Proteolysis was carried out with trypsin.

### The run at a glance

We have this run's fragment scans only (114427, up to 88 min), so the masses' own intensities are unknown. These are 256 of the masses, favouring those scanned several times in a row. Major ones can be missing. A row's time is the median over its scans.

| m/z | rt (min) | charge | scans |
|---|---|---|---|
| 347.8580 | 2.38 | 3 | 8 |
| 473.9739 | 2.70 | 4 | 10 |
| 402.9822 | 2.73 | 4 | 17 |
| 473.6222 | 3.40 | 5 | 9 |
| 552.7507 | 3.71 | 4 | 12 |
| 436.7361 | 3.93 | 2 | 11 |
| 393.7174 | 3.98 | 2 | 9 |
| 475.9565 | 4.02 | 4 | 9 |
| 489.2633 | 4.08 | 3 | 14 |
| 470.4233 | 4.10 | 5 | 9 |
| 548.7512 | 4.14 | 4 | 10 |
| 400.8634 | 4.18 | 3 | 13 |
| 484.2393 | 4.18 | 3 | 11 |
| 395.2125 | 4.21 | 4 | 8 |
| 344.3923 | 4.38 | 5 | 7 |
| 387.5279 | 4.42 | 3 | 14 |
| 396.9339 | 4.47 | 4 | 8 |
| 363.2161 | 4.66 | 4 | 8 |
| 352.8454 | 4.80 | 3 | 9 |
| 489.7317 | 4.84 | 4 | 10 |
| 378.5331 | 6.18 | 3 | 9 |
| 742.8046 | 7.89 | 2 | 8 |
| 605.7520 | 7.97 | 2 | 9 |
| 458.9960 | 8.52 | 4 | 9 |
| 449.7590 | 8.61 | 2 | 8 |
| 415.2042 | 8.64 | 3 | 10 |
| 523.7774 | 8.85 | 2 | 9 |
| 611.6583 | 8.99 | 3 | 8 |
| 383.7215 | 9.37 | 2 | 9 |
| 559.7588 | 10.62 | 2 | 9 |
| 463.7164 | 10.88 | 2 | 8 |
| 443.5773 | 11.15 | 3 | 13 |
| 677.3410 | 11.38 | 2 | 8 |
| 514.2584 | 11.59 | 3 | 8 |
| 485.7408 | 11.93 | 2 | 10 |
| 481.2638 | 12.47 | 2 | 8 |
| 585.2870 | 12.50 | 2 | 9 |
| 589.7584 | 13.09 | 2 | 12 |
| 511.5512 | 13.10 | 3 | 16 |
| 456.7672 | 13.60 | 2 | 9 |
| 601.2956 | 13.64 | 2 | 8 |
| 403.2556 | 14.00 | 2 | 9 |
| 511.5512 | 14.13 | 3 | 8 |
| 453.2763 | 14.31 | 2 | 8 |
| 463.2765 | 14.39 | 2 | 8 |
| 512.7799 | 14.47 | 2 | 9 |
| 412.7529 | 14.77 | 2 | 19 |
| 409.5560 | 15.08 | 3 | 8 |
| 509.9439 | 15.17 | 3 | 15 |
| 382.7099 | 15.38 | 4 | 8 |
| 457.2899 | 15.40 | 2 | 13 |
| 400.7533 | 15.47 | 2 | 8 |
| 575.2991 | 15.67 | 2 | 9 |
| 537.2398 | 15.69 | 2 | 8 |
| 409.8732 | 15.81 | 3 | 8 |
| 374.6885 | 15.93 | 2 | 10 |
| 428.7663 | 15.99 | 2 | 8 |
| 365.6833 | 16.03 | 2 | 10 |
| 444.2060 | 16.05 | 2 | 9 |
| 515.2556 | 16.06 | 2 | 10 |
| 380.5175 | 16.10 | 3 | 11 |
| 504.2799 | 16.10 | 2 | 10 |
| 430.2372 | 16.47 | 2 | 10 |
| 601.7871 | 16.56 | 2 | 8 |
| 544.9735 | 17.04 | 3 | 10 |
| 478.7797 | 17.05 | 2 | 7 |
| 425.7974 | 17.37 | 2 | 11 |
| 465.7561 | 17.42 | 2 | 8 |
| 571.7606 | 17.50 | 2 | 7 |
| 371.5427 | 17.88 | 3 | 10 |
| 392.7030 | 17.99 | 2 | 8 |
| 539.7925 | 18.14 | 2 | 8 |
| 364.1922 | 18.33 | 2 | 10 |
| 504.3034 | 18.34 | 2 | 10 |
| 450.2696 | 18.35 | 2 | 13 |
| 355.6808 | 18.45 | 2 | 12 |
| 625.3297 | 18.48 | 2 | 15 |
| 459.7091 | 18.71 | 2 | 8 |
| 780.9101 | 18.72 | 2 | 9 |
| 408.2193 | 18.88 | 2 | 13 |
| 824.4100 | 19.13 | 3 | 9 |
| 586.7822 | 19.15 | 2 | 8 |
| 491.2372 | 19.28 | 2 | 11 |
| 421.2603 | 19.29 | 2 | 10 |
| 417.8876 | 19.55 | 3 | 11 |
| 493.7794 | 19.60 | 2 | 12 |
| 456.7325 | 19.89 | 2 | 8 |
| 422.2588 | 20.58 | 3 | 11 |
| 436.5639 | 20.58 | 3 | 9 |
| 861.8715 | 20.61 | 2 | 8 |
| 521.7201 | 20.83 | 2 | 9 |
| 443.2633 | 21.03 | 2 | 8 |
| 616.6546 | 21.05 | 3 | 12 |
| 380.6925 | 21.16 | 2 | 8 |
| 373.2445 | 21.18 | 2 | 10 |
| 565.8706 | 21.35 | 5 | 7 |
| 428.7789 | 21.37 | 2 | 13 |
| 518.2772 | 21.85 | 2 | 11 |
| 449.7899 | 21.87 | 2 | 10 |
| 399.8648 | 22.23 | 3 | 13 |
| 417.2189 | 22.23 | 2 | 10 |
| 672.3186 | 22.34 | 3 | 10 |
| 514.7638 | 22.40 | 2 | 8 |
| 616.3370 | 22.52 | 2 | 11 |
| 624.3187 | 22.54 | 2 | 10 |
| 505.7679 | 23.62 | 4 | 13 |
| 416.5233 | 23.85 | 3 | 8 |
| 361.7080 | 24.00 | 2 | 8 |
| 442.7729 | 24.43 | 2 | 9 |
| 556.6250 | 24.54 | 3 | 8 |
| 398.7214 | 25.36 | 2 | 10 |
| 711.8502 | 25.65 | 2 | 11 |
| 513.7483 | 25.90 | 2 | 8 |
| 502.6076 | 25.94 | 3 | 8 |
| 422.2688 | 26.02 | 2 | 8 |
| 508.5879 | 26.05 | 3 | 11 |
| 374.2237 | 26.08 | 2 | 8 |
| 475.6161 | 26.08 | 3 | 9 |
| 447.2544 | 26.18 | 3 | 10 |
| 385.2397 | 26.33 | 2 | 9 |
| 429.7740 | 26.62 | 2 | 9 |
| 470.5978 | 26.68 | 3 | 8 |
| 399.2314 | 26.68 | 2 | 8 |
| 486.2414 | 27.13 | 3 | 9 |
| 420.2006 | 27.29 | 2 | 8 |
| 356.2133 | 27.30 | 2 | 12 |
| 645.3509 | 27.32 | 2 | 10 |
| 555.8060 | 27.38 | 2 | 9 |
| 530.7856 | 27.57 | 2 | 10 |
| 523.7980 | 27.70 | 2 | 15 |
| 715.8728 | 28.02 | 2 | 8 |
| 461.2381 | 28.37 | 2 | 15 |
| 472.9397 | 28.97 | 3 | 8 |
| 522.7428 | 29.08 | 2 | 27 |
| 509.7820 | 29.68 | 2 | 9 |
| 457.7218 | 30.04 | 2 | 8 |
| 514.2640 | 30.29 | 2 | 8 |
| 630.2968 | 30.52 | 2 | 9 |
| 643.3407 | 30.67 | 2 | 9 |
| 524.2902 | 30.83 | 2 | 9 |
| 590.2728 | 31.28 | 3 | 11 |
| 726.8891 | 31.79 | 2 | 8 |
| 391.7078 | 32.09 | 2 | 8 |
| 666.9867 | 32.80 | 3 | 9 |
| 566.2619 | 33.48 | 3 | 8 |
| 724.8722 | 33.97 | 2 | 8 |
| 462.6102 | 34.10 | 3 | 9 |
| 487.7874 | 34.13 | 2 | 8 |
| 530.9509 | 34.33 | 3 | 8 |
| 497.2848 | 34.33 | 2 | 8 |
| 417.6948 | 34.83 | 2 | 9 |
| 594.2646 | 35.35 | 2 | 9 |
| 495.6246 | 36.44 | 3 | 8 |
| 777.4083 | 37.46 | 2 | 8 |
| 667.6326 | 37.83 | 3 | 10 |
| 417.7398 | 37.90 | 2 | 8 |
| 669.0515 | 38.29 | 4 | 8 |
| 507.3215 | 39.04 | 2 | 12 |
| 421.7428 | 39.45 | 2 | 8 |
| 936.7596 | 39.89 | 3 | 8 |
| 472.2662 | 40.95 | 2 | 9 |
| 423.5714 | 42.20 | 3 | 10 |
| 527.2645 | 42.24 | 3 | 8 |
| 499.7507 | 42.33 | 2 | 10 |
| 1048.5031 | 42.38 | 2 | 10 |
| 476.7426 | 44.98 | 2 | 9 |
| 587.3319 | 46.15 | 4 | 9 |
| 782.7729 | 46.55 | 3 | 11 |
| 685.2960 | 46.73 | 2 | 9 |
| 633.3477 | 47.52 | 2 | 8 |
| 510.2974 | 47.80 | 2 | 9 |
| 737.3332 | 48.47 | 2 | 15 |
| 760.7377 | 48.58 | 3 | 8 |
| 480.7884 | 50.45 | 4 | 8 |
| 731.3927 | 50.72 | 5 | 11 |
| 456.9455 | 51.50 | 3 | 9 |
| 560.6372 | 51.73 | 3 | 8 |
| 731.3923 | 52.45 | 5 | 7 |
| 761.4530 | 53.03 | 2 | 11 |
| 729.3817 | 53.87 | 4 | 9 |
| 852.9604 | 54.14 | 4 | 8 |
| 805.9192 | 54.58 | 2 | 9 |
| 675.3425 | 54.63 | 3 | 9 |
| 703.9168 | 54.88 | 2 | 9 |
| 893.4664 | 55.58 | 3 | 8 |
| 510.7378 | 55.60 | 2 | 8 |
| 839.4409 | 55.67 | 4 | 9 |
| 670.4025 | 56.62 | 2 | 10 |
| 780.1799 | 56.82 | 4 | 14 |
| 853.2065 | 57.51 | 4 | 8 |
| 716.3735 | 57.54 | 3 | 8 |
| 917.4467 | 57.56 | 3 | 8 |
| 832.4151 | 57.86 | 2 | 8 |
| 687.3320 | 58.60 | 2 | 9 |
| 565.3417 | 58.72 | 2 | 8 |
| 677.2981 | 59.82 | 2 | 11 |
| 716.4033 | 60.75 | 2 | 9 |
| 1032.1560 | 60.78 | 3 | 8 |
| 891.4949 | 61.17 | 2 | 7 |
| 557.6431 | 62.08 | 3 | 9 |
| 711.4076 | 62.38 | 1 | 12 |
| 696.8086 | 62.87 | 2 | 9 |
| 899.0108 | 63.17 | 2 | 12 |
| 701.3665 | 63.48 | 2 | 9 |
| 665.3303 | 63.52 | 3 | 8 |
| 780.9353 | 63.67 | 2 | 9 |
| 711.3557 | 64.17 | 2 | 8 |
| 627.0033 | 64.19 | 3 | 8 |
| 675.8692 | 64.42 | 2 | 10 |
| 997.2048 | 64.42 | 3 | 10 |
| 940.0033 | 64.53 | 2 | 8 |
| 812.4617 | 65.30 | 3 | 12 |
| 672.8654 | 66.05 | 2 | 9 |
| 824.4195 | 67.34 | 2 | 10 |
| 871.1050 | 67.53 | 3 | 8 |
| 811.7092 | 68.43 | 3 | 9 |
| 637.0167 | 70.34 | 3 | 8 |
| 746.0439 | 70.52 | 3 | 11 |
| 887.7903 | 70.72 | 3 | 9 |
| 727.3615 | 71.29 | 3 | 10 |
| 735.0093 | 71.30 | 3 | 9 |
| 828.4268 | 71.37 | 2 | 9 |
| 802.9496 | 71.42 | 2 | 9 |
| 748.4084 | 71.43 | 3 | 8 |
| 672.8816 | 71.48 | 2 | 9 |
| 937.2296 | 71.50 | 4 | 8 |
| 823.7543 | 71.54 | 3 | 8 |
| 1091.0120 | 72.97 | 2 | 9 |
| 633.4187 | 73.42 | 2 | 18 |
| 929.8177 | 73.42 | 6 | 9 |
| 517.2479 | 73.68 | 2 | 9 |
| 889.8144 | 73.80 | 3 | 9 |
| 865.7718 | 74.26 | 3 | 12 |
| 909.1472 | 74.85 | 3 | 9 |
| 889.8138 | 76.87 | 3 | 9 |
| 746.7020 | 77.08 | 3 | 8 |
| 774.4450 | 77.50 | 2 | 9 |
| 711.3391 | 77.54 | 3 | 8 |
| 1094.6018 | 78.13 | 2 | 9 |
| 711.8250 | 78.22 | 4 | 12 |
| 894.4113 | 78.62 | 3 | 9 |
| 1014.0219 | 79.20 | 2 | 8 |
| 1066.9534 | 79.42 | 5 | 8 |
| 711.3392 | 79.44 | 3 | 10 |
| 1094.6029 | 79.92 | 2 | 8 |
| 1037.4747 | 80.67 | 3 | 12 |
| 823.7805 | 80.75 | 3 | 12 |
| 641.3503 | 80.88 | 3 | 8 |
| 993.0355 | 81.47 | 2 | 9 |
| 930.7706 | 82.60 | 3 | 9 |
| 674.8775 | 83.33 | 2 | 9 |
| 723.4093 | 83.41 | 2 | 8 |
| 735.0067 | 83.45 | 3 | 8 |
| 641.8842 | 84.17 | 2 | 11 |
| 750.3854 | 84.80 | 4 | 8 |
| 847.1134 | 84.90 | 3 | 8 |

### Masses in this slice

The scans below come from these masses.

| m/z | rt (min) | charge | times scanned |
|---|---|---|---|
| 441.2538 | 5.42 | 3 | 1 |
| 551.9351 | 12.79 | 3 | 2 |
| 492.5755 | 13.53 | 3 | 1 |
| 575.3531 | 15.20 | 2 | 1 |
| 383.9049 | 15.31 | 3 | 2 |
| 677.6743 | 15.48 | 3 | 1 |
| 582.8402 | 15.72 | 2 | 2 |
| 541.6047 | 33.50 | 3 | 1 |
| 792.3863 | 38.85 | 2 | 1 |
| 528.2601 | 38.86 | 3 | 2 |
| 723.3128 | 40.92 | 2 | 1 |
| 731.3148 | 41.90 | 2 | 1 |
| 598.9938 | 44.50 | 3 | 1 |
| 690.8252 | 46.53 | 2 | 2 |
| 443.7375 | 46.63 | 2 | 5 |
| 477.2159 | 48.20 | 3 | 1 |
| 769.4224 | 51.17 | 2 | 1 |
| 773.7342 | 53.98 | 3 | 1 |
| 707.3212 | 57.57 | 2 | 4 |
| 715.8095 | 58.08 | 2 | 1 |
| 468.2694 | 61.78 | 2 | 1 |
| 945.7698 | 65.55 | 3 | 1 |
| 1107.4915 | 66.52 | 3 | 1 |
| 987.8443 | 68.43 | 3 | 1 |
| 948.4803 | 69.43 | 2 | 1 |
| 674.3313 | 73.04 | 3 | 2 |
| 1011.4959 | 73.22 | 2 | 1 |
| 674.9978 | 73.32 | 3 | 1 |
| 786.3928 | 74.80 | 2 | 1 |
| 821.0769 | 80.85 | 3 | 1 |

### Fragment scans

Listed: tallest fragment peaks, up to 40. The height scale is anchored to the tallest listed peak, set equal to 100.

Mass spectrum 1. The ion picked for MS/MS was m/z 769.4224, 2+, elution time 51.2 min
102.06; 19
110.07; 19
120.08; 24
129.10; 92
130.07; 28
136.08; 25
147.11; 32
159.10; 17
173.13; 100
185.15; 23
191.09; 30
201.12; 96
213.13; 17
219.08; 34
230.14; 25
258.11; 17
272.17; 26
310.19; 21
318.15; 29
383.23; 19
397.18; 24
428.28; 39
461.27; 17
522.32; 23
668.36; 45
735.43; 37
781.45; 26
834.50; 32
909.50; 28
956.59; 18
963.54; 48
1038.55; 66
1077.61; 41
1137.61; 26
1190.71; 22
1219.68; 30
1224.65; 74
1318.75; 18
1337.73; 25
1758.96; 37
Fragment ions:
y1 147.11
y6 668.36
y7 781.45
y8 909.50
y9 1038.55
y10 1137.61
y11 1224.65
y12 1337.73
b2 201.12
b4-H2O 383.23
a2 173.13
E immonium 102.06
Y immonium 136.08
Proposed peptide: TVISVEQLSSAIYK (confidence 45%); alternatively TVISVEQISSAIYK (confidence 45%)

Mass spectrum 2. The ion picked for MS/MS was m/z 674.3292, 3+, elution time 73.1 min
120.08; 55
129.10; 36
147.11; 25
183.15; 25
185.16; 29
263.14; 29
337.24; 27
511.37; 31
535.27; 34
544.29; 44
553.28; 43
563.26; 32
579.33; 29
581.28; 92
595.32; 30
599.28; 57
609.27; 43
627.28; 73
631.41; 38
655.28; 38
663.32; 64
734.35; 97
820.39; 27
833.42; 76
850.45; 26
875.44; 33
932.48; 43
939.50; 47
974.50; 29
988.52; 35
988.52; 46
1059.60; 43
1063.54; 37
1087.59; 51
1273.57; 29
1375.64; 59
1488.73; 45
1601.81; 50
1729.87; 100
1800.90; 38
Fragment ions:
y5 579.33
y9 939.50
b8 820.39
y13-H2O++ 663.32
F immonium 120.08
Proposed peptide: HPDNITAAMMGGFVGSFLR (confidence 60%); alternatively something unlisted (confidence 40%)

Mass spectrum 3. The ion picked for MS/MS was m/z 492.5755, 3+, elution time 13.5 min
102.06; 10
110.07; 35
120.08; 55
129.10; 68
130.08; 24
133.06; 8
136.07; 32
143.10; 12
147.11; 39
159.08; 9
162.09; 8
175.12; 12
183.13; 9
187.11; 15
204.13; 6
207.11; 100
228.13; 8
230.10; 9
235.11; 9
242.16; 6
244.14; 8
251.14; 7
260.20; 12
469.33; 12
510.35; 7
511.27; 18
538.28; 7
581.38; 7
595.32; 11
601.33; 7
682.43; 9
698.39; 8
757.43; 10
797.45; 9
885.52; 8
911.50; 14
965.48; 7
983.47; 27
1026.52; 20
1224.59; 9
Fragment ions:
y2 260.20
y4 510.35
y5 581.38
y6 682.43
y7 797.45
y8 911.50
y9 1026.52
b2 235.11
y11-NH3 1224.59
a2 207.11
H immonium 110.07
F immonium 120.08
Proposed peptide: SFNTDNDTAHLIK (confidence 99%)

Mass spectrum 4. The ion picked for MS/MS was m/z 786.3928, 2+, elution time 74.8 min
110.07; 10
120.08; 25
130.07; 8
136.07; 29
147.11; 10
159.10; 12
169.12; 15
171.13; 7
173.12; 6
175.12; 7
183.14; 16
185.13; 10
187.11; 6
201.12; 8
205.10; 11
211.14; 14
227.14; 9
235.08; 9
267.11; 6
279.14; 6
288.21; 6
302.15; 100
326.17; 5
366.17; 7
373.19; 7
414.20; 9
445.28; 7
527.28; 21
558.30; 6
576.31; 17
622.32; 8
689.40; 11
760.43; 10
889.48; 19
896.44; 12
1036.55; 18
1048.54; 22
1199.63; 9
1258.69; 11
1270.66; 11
Fragment ions:
y1 205.10
y2 302.15
y3 373.19
b2 267.11
b5 576.31
b6 689.40
b7 760.43
b8 889.48
b9 1036.55
b10 1199.63
b11 1270.66
b5-H2O 558.30
H immonium 110.07
F immonium 120.08
Y immonium 136.07
Proposed peptide: EHPLVLAEFYAPW (confidence 90%)

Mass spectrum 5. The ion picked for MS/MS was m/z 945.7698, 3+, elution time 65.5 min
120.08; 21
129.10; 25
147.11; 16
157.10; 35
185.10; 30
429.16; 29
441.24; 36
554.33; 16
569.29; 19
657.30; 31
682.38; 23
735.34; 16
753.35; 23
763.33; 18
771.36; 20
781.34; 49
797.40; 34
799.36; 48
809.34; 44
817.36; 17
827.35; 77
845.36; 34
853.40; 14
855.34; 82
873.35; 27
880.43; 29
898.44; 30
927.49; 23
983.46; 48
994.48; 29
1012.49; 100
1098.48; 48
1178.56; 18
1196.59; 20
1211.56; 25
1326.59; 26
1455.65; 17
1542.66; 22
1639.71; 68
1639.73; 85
Fragment ions:
y7 983.46
y8 1098.48
y9 1211.56
y10 1326.59
y11 1455.65
y12 1542.66
y13 1639.71
b4 441.24
b5 554.33
b6 682.38
b7 797.40
b8 898.44
b9 1012.49
b11 1196.59
y12-NH3++ 763.33
b8-H2O 880.43
b9-H2O 994.48
b11-H2O 1178.56
internal-PSED 429.16
internal-PTEIQ 569.29
F immonium 120.08
Proposed peptide: IPTEIQDTNPSPSEDLDYYSEFFK (confidence 95%)

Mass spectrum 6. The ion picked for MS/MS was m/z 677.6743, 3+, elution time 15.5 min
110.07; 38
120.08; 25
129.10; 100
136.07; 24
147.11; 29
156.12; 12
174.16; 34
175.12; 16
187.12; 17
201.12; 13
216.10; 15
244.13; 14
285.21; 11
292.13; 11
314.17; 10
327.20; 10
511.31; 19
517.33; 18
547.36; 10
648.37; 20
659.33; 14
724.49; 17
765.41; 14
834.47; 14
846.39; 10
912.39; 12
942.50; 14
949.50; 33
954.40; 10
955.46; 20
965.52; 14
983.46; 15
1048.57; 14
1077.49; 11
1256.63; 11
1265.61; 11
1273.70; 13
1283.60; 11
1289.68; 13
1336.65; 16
Fragment ions:
y1 175.12
y6 648.37
y8 834.47
y9 949.50
y10 1048.57
b8 846.39
b9 983.46
a9 955.46
H immonium 110.07
F immonium 120.08
Y immonium 136.07
Proposed peptide: FGGHYVQGHVDSVATITSR (confidence 90%)

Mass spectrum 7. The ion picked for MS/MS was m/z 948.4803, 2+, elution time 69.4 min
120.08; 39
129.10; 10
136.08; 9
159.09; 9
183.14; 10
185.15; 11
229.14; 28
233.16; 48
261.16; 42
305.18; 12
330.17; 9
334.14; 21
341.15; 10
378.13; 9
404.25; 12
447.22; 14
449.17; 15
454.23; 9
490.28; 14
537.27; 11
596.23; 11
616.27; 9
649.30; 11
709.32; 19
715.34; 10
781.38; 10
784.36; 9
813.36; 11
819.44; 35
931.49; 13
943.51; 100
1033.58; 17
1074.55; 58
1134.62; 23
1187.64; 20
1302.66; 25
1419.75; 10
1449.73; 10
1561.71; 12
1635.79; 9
Fragment ions:
y4 490.28
y8 943.51
y9 1074.55
y10 1187.64
y11 1302.66
y12 1449.73
y14 1635.79
b2 261.16
b4 447.22
b6 709.32
a2 233.16
internal-FAD 334.14
internal-DFD 378.13
internal-PENL 454.23
F immonium 120.08
Proposed peptide: IFADFDIMPENLTIEK (confidence 90%)
Another precursor seems to contribute: IDTFGDLTTIGGAMVVTGK [z=2] - y3 305.18, b3 330.17, y4 404.25, y9 819.44, y11 1033.58, y12 1134.62, y15 1419.75

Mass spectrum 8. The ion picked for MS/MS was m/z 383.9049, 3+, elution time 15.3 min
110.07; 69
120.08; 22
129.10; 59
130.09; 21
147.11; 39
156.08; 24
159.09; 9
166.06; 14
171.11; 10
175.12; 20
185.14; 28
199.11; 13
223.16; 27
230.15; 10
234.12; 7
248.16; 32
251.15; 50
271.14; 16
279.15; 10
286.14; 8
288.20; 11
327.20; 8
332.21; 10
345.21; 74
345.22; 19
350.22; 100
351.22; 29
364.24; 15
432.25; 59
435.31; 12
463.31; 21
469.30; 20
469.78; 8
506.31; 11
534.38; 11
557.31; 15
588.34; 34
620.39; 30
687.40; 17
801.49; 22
Fragment ions:
y1 147.11
y2 248.16
y3 345.21
y4 432.25
y6 588.34
y7 687.40
b3 350.22
b4 463.31
y1-H2O 129.10
y1-NH3 130.09
y2-H2O 230.15
y3-H2O 327.20
b3-H2O 332.21
a4 435.31
internal-PT-CO 171.11
internal-PT 199.11
internal-LH-CO 223.16
internal-LH 251.15
internal-SPT 286.14
internal-LHI 364.24
H immonium 110.07
Proposed peptide: VLHIVGVSPTK (confidence 99%)

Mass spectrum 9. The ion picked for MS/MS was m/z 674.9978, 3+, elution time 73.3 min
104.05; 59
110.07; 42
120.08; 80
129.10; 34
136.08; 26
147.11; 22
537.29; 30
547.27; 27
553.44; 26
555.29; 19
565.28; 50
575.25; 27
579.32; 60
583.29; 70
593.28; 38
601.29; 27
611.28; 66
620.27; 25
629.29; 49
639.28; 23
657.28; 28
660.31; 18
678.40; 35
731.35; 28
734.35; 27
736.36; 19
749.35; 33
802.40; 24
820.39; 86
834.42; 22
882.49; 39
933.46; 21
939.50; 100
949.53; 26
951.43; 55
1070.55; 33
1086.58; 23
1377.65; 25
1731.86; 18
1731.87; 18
Fragment ions:
y5 579.32
y6 678.40
y8 882.49
y9 939.50
y10 1070.55
y11++ 601.29
b7 749.35
b8 820.39
b9 951.43
y18-H2O++ 933.46
b6-H2O 660.31
b7-H2O 731.35
b8-H2O 802.40
M immonium 104.05
H immonium 110.07
F immonium 120.08
Proposed peptide: HPDNITAAMMGGFVGSFLR via the M+2 peak (confidence 90%)

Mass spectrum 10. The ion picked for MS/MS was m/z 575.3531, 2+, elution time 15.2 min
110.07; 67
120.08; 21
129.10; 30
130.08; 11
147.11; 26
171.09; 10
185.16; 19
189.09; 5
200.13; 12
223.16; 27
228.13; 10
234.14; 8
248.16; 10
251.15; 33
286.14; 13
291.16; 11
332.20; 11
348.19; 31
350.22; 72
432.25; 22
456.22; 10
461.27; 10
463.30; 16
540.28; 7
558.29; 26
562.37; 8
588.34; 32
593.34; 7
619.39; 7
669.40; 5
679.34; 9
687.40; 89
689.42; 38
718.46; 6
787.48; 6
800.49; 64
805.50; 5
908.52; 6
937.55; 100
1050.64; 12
Same neutral mass as scan 8, at another charge and at about the same time. Shared peaks include that scan's b3, b4, y1, y2, y4, y6 and y7.
Fragment ions:
y1 147.11
y2 248.16
y4 432.25
y6 588.34
y7 687.40
y8 800.49
y9 937.55
y10 1050.64
b3 350.22
b4 463.30
b5 562.37
b6 619.39
b7 718.46
b8 805.50
y7-H2O 669.40
b8-H2O 787.48
internal-LH-CO 223.16
internal-LH 251.15
internal-SPT 286.14
H immonium 110.07
Proposed peptide: VLHIVGVSPTK (confidence 99%)

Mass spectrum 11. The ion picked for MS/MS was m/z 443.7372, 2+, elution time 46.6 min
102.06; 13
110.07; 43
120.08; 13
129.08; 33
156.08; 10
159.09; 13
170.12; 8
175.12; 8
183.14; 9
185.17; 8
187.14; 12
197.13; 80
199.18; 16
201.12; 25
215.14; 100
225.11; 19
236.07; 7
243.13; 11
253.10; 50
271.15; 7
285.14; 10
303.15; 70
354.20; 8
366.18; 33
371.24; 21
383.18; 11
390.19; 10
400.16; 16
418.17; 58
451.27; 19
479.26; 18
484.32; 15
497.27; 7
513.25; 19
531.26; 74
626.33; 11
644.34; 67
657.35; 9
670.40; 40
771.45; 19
Fragment ions:
y2 303.15
y3 418.17
y4 531.26
y5 644.34
b2 243.13
y2-H2O 285.14
y3-H2O 400.16
y4-H2O 513.25
y5-H2O 626.33
a1 102.06
a2 215.14
internal-DH 253.10
internal-LDH 366.18
internal-LLDH 479.26
H immonium 110.07
F immonium 120.08
Proposed peptide: EILLDHF (confidence 95%)

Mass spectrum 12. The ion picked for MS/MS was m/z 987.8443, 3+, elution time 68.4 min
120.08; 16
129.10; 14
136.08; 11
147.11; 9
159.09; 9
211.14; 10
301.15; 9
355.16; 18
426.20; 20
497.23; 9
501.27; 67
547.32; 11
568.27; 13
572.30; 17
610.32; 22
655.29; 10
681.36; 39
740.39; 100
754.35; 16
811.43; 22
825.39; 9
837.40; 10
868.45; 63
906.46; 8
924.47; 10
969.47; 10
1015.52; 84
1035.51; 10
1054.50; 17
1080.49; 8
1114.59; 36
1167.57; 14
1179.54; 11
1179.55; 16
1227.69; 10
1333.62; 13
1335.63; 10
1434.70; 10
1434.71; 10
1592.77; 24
Fragment ions:
y1 147.11
y5 501.27
y6 572.30
y8 740.39
y9 811.43
y10 868.45
y11 1015.52
y12 1114.59
b7 610.32
b8 681.36
b11 1035.51
b13 1335.63
b14 1434.70
internal-LP 211.14
internal-TAQ 301.15
internal-PQE 355.16
internal-APQE 426.20
internal-PQEWN 655.29
internal-PQEWNV 754.35
F immonium 120.08
W immonium 159.09
Proposed peptide: AALPEGAAPQEWNVTAQLVFGAPAAPAGEK (confidence 99%)

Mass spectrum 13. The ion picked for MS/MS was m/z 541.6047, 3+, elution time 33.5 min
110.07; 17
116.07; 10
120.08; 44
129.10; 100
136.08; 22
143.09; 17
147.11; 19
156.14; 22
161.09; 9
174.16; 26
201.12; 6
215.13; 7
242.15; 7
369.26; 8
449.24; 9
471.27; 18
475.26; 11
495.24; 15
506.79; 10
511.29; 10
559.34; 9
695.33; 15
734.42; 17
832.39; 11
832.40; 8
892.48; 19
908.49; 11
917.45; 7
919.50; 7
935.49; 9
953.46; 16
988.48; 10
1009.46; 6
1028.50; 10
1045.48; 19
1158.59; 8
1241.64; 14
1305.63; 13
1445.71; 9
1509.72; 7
Fragment ions:
y1 147.11
y7 695.33
y8 832.39
y10 988.48
y12 1158.59
y13 1305.63
y15 1509.72
y1-H2O 129.10
y15-CH4SO 1445.71
H immonium 110.07
F immonium 120.08
Proposed peptide: LGFM[+15.9949]GLGVHSGGFAEK (confidence 90%)

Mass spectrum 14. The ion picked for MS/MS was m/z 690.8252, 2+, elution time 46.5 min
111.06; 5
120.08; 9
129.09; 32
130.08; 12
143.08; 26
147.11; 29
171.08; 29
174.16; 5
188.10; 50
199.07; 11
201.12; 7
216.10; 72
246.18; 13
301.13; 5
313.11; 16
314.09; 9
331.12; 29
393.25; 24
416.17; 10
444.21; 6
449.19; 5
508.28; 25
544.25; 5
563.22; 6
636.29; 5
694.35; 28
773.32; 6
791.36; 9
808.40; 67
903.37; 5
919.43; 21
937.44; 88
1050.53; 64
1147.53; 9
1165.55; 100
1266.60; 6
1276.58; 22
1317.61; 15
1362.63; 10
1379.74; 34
Fragment ions:
y1 147.11
y2 246.18
y3 393.25
y4 508.28
y5 694.35
y6 808.40
y7 937.44
y8 1050.53
y9 1165.55
y10 1266.60
b2 216.10
b3 331.12
b4 444.21
y7-H2O 919.43
b2-NH3 199.07
b3-H2O 313.11
a2 188.10
internal-WDF 449.19
F immonium 120.08
Proposed peptide: NTDLENWDFVK (confidence 99%)

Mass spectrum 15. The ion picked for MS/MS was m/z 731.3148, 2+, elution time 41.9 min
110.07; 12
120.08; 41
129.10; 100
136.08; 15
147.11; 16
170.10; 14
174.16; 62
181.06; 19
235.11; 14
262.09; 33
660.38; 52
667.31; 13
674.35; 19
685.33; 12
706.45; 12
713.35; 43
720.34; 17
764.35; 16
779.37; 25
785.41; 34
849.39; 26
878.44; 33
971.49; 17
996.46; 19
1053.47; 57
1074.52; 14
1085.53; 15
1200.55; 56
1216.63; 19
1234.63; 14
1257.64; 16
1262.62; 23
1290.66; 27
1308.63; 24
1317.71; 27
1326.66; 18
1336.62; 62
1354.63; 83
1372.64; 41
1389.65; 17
Fragment ions:
y6 720.34
y7 849.39
y8 996.46
y9 1053.47
y10 1200.55
b2 262.09
F immonium 120.08
Proposed peptide: NM[+15.9949]FGFENW[+31.9898]VGGR (confidence 35%); alternatively something unlisted (confidence 65%)

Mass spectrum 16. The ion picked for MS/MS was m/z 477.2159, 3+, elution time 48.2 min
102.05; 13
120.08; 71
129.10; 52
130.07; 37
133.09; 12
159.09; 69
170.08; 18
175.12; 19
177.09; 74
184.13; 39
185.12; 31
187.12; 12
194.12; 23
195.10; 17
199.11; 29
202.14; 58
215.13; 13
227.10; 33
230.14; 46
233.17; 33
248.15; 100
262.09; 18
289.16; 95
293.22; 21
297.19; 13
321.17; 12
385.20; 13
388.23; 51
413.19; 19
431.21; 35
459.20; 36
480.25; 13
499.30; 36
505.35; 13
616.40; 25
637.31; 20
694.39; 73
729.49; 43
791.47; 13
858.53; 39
Fragment ions:
y1 175.12
y3 289.16
y4 388.23
b2 262.09
E immonium 102.05
F immonium 120.08
W immonium 159.09
Proposed peptide: NM[+15.9949]FGFENWVGGR (confidence 90%)

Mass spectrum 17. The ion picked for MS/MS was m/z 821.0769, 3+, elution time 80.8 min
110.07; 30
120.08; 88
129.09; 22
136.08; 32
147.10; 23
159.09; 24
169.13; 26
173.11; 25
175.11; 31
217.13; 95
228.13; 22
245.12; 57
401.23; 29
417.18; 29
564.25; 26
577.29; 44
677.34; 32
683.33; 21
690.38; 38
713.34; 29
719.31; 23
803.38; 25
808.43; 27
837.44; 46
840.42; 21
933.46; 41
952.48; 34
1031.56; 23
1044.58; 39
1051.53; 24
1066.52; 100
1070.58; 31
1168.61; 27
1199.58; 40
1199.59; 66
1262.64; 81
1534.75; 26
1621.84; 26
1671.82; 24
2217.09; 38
Fragment ions:
y5 577.29
y6 690.38
y7 837.44
y8 952.48
y9 1066.52
y11 1262.64
y14 1534.75
y15 1671.82
y19++ 1051.53
y20 2217.09
b2 245.12
b4 417.18
b5 564.25
b6 677.34
b11 1199.58
a2 217.13
H immonium 110.07
F immonium 120.08
Proposed peptide: [+26.0157]-FADGFLIHSGQPVNDFIETATR (confidence 80%); alternatively something unlisted (confidence 20%)

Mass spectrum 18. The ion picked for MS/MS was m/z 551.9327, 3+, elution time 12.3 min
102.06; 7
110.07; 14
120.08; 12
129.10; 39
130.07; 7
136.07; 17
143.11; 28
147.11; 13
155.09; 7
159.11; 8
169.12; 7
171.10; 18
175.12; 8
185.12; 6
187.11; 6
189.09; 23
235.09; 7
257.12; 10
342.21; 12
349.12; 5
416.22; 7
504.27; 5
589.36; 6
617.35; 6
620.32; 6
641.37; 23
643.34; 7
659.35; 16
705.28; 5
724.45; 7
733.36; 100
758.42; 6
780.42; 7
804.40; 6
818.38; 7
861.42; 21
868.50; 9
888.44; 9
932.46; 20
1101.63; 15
Fragment ions:
y4 504.27
y5 617.35
y6 780.42
b6 705.28
E immonium 102.06
H immonium 110.07
Proposed peptide: TYHSSEPAYIEEVK via the M+1 peak (confidence 90%)

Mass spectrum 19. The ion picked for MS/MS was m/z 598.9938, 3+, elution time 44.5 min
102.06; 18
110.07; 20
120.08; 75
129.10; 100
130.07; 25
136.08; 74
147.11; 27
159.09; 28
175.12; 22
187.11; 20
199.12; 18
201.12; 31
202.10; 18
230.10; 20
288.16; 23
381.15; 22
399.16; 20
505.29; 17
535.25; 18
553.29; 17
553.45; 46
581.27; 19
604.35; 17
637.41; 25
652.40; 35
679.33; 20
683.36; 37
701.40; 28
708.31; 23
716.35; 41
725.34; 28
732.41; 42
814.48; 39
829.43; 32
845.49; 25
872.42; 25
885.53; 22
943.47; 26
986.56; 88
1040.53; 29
Fragment ions: none made
Proposed peptide: unknown

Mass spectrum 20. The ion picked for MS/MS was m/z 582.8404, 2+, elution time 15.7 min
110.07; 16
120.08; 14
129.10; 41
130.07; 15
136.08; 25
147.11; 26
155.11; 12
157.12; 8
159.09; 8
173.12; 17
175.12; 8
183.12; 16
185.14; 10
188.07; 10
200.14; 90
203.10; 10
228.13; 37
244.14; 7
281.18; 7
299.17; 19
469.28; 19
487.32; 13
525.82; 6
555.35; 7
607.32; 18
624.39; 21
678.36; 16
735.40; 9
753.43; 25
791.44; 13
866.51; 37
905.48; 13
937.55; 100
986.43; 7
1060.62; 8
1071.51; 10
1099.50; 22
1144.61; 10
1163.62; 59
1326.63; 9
Fragment ions:
y5 487.32
y6 624.39
y7 753.43
y8 866.51
y9 937.55
y9++ 469.28
y10++ 525.82
b2 228.13
b3 299.17
b6 678.36
b9 905.48
a2 200.14
H immonium 110.07
Proposed peptide: NIALEHGVALK (confidence 99%)

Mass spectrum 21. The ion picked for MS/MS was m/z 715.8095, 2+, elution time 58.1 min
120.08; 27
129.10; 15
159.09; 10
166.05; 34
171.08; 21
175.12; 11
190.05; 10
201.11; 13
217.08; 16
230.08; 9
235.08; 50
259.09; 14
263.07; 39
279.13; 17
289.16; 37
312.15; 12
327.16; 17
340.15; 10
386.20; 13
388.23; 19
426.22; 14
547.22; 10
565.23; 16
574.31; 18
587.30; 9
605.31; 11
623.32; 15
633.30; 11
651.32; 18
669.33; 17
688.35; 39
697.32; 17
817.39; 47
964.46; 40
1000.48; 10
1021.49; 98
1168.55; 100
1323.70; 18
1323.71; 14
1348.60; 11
Compared with scan 16, this peptide measures about 0.98 Da heavier. Shared peaks include that scan's y3 and y4. Moved by the same mass: scan 16's b2 to 263.07.
Fragment ions:
y3 289.16
y4 388.23
y5 574.31
y6 688.35
y7 817.39
y8 964.46
y9 1021.49
y10 1168.55
b2 263.07
a2 235.08
F immonium 120.08
Proposed peptide: N[+0.9840]M[+15.9949]FGFENWVGGR (confidence 99%)

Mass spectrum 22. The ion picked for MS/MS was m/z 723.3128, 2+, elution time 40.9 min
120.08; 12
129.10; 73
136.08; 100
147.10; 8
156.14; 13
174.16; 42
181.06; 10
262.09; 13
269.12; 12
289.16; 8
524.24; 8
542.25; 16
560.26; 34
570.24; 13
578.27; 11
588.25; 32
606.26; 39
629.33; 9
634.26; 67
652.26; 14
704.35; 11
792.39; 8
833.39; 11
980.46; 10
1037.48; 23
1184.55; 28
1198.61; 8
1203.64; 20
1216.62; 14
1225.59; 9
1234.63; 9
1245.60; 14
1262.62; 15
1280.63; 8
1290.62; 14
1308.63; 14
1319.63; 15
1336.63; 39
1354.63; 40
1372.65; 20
Fragment ions:
y3 289.16
y6 704.35
y7 833.39
y8 980.46
y9 1037.48
y10 1184.55
b2 262.09
F immonium 120.08
Proposed peptide: NM[+15.9949]FGFENW[+15.9949]VGGR (confidence 40%); alternatively something unlisted (confidence 60%)

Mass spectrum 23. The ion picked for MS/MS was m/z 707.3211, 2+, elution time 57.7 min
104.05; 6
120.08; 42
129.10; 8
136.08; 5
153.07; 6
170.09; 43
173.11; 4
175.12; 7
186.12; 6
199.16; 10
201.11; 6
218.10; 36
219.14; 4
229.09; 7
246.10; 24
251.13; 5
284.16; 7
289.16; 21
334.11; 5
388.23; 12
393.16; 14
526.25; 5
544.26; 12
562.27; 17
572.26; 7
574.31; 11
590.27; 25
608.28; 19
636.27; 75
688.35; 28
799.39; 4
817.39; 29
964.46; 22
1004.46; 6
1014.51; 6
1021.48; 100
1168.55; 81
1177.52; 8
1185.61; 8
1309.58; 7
Compared with scan 16, this peptide measures about 16.00 Da lighter. The peaks in common include that scan's y1, y3 and y4.
Fragment ions:
y1 175.12
y3 289.16
y4 388.23
y5 574.31
y6 688.35
y7 817.39
y8 964.46
y9 1021.48
y10 1168.55
b3 393.16
y7-H2O 799.39
y9-NH3 1004.46
a2 218.10
M immonium 104.05
F immonium 120.08
Proposed peptide: NMFGFENWVGGR (confidence 99%)

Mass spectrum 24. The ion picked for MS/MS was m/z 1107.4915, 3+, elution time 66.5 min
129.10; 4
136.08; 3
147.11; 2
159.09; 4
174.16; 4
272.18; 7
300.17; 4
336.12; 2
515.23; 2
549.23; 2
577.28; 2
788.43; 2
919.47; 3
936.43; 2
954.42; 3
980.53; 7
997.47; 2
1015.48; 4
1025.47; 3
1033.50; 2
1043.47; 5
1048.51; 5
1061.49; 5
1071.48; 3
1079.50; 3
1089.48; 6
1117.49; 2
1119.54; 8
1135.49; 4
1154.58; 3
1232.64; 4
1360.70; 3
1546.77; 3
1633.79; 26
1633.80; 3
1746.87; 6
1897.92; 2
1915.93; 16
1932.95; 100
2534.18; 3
Fragment ions: none made
Proposed peptide: unidentified

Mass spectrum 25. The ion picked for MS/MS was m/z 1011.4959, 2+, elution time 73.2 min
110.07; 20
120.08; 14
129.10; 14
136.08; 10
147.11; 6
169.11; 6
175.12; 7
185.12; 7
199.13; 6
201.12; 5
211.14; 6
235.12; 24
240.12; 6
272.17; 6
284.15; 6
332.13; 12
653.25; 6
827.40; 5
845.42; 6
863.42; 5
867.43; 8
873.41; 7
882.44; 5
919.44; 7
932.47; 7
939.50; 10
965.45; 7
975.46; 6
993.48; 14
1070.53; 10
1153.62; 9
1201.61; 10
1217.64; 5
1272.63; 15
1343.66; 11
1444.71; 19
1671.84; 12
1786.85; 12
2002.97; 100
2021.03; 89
Fragment ions:
y1 175.12
y9 939.50
y10 1070.53
y11 1201.61
y12 1272.63
y13 1343.66
y14 1444.71
y16 1671.84
y17 1786.85
b2 235.12
y16-H2O++ 827.40
b3-H2O 332.13
H immonium 110.07
F immonium 120.08
Proposed peptide: HPDNITAAMMGGFVGSFLR via the M+1 peak (confidence 99%)

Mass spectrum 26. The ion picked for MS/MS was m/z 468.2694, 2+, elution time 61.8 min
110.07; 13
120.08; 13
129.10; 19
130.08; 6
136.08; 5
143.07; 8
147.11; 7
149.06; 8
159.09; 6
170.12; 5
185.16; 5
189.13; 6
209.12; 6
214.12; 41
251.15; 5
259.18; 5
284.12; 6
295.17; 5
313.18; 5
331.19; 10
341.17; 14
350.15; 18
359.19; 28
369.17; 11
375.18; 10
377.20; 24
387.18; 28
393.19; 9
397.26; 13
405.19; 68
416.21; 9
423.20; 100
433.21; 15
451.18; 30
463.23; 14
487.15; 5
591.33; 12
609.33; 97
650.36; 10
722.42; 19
Fragment ions:
y1 147.11
y3 397.26
y5 609.33
y6 722.42
b3 214.12
y1-H2O 129.10
y5-H2O 591.33
internal-PDH 350.15
internal-IPDH 463.23
H immonium 110.07
Proposed peptide: GGVIPDHLK (confidence 98%)

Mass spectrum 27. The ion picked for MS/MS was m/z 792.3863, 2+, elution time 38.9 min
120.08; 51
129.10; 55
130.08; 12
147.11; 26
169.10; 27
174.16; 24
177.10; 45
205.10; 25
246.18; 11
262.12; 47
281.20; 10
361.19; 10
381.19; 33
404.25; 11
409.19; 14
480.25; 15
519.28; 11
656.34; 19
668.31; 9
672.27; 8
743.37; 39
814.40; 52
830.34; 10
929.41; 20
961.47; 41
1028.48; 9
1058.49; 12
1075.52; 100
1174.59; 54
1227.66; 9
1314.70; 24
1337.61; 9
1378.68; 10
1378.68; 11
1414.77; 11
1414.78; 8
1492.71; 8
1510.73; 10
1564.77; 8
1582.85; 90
Fragment ions:
y1 147.11
y2 246.18
y4 404.25
y5 519.28
y6 656.34
y7 743.37
y8 814.40
y9 961.47
y10 1075.52
y11 1174.59
y13 1378.68
b2 205.10
b3 262.12
b4 409.19
y1-H2O 129.10
y10-NH3 1058.49
a2 177.10
a4 381.19
internal-FVN 361.19
F immonium 120.08
Proposed peptide: GFGFVNFASHDSAVK via the M+1 peak (confidence 99%)

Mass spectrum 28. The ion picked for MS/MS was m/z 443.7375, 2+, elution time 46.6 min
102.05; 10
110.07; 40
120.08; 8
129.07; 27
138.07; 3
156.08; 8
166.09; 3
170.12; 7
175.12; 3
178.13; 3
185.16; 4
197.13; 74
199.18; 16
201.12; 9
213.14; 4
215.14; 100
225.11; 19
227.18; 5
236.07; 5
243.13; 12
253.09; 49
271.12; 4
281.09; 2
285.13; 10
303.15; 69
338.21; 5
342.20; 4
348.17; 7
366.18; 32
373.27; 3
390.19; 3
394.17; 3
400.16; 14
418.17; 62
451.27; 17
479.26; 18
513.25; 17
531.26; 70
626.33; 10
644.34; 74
The same precursor as scan 11 and at about the same time. Shared peaks include that scan's b2, y2, y3, y4 and y5.
Fragment ions:
y1 166.09
y2 303.15
y3 418.17
y4 531.26
y5 644.34
b2 243.13
y2-H2O 285.13
y3-H2O 400.16
y4-H2O 513.25
y5-H2O 626.33
b3-H2O 338.21
a1 102.05
a2 215.14
internal-DH 253.09
internal-LLD 342.20
internal-LDH 366.18
internal-LLDH 479.26
H immonium 110.07
F immonium 120.08
Proposed peptide: EILLDHF (confidence 99%)

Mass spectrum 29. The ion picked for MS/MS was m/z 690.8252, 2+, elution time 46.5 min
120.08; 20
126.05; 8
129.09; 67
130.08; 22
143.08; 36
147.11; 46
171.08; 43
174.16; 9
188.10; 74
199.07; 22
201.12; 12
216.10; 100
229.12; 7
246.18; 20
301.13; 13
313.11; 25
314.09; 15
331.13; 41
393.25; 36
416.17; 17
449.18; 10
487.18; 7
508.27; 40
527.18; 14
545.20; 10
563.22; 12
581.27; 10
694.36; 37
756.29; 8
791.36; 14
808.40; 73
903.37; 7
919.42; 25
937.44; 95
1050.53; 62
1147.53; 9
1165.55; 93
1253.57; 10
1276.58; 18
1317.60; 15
Same precursor as scan 14 and at about the same time. Recurring here: scan 14's y2, y3, y4, y5, y6, y7, y8 and y9.
Fragment ions:
y1 147.11
y2 246.18
y3 393.25
y4 508.27
y5 694.36
y6 808.40
y7 937.44
y8 1050.53
y9 1165.55
b2 216.10
b3 331.13
y7-H2O 919.42
b2-NH3 199.07
b3-H2O 313.11
a2 188.10
internal-DL-CO 201.12
internal-DL 229.12
internal-NW 301.13
internal-WDF 449.18
internal-ENWD 545.20
internal-NWDF 563.22
F immonium 120.08
Proposed peptide: NTDLENWDFVK (confidence 99%)

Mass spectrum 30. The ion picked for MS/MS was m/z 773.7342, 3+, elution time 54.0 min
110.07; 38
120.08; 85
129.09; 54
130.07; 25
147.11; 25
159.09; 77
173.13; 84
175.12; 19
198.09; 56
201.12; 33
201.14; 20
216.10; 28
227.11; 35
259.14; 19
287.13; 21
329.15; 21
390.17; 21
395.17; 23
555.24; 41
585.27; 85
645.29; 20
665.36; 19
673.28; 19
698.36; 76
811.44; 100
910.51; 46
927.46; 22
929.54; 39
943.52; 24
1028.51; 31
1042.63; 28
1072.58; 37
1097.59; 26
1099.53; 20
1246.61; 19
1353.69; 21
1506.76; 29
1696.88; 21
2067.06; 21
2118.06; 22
Fragment ions:
y6 665.36
y8 927.46
y9 1028.51
y10 1099.53
y11 1246.61
y18 2118.06
b2 201.12
b8 943.52
b9 1072.58
b13 1506.76
a2 173.13
H immonium 110.07
F immonium 120.08
Proposed peptide: TVELHIIHEFATDFYGAQVK via the M+1 peak (confidence 90%)

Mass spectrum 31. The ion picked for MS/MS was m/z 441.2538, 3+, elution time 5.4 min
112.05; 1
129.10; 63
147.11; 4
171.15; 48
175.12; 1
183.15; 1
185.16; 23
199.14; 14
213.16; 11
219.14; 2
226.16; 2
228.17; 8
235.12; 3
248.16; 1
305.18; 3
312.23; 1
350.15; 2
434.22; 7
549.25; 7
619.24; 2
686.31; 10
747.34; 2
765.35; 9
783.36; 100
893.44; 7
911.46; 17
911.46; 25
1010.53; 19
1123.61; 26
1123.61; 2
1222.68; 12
Fragment ions:
y1 147.11
y2 248.16
y3 305.18
y4 434.22
y5 549.25
y6 686.31
y7 783.36
y8 911.46
y9 1010.53
y10 1123.61
y11 1222.68
b2 199.14
b3 312.23
y1-H2O 129.10
y7-H2O 765.35
y8-H2O 893.44
a2 171.15
internal-VI-CO 185.16
internal-VI 213.16
internal-KP 226.16
internal-VK 228.17
internal-PH 235.12
internal-PHD 350.15
Proposed peptide: VVIVKPHDEGTK (confidence 99%)

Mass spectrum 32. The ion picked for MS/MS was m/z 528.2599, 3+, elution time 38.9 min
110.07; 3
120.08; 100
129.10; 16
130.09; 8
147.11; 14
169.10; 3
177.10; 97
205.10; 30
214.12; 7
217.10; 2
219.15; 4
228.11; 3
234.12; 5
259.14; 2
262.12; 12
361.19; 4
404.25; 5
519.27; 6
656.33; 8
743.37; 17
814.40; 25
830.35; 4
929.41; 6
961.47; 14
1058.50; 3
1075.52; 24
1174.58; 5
Fragment ions:
y1 147.11
y4 404.25
y5 519.27
y6 656.33
y7 743.37
y8 814.40
y9 961.47
y10 1075.52
y11 1174.58
b2 205.10
b3 262.12
y1-H2O 129.10
y1-NH3 130.09
y10-NH3 1058.50
a2 177.10
a3 234.12
internal-VN 214.12
internal-FVN 361.19
H immonium 110.07
F immonium 120.08
Proposed peptide: GFGFVNFASHDSAVK (confidence 99%)

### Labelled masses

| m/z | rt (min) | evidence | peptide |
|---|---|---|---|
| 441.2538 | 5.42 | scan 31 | VVIVKPHDEGTK |
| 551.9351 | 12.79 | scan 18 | TYHSSEPAYIEEVK via the M+1 peak |
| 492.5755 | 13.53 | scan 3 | SFNTDNDTAHLIK |
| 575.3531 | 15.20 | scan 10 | VLHIVGVSPTK |
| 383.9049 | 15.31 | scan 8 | VLHIVGVSPTK |
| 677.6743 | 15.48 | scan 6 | FGGHYVQGHVDSVATITSR |
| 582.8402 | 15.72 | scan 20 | NIALEHGVALK |
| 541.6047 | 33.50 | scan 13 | LGFM[+15.9949]GLGVHSGGFAEK |
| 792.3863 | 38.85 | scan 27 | GFGFVNFASHDSAVK via the M+1 peak |
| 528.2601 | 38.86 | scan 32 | GFGFVNFASHDSAVK |
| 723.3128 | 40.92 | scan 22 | NM[+15.9949]FGFENW[+15.9949]VGGR (only a guess) |
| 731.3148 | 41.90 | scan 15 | NM[+15.9949]FGFENW[+31.9898]VGGR (only a guess) |
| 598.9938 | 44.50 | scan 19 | not assigned |
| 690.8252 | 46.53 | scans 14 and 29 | NTDLENWDFVK |
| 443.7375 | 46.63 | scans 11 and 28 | EILLDHF |
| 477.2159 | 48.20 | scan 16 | NM[+15.9949]FGFENWVGGR |
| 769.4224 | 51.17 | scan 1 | TVISVEQLSSAIYK (I or L uncertain) |
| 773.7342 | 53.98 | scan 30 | TVELHIIHEFATDFYGAQVK via the M+1 peak |
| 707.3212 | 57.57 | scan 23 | NMFGFENWVGGR |
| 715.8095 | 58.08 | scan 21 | N[+0.9840]M[+15.9949]FGFENWVGGR |
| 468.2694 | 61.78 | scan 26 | GGVIPDHLK |
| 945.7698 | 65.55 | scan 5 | IPTEIQDTNPSPSEDLDYYSEFFK |
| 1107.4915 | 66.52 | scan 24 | not assigned |
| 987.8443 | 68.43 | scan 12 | AALPEGAAPQEWNVTAQLVFGAPAAPAGEK |
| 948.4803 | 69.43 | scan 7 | IFADFDIMPENLTIEK |
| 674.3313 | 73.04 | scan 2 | HPDNITAAMMGGFVGSFLR (uncertain) |
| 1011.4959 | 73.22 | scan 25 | HPDNITAAMMGGFVGSFLR via the M+1 peak |
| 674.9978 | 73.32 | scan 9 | HPDNITAAMMGGFVGSFLR via the M+2 peak |
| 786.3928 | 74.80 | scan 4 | EHPLVLAEFYAPW |
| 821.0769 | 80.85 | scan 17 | [+26.0157]-FADGFLIHSGQPVNDFIETATR (uncertain) |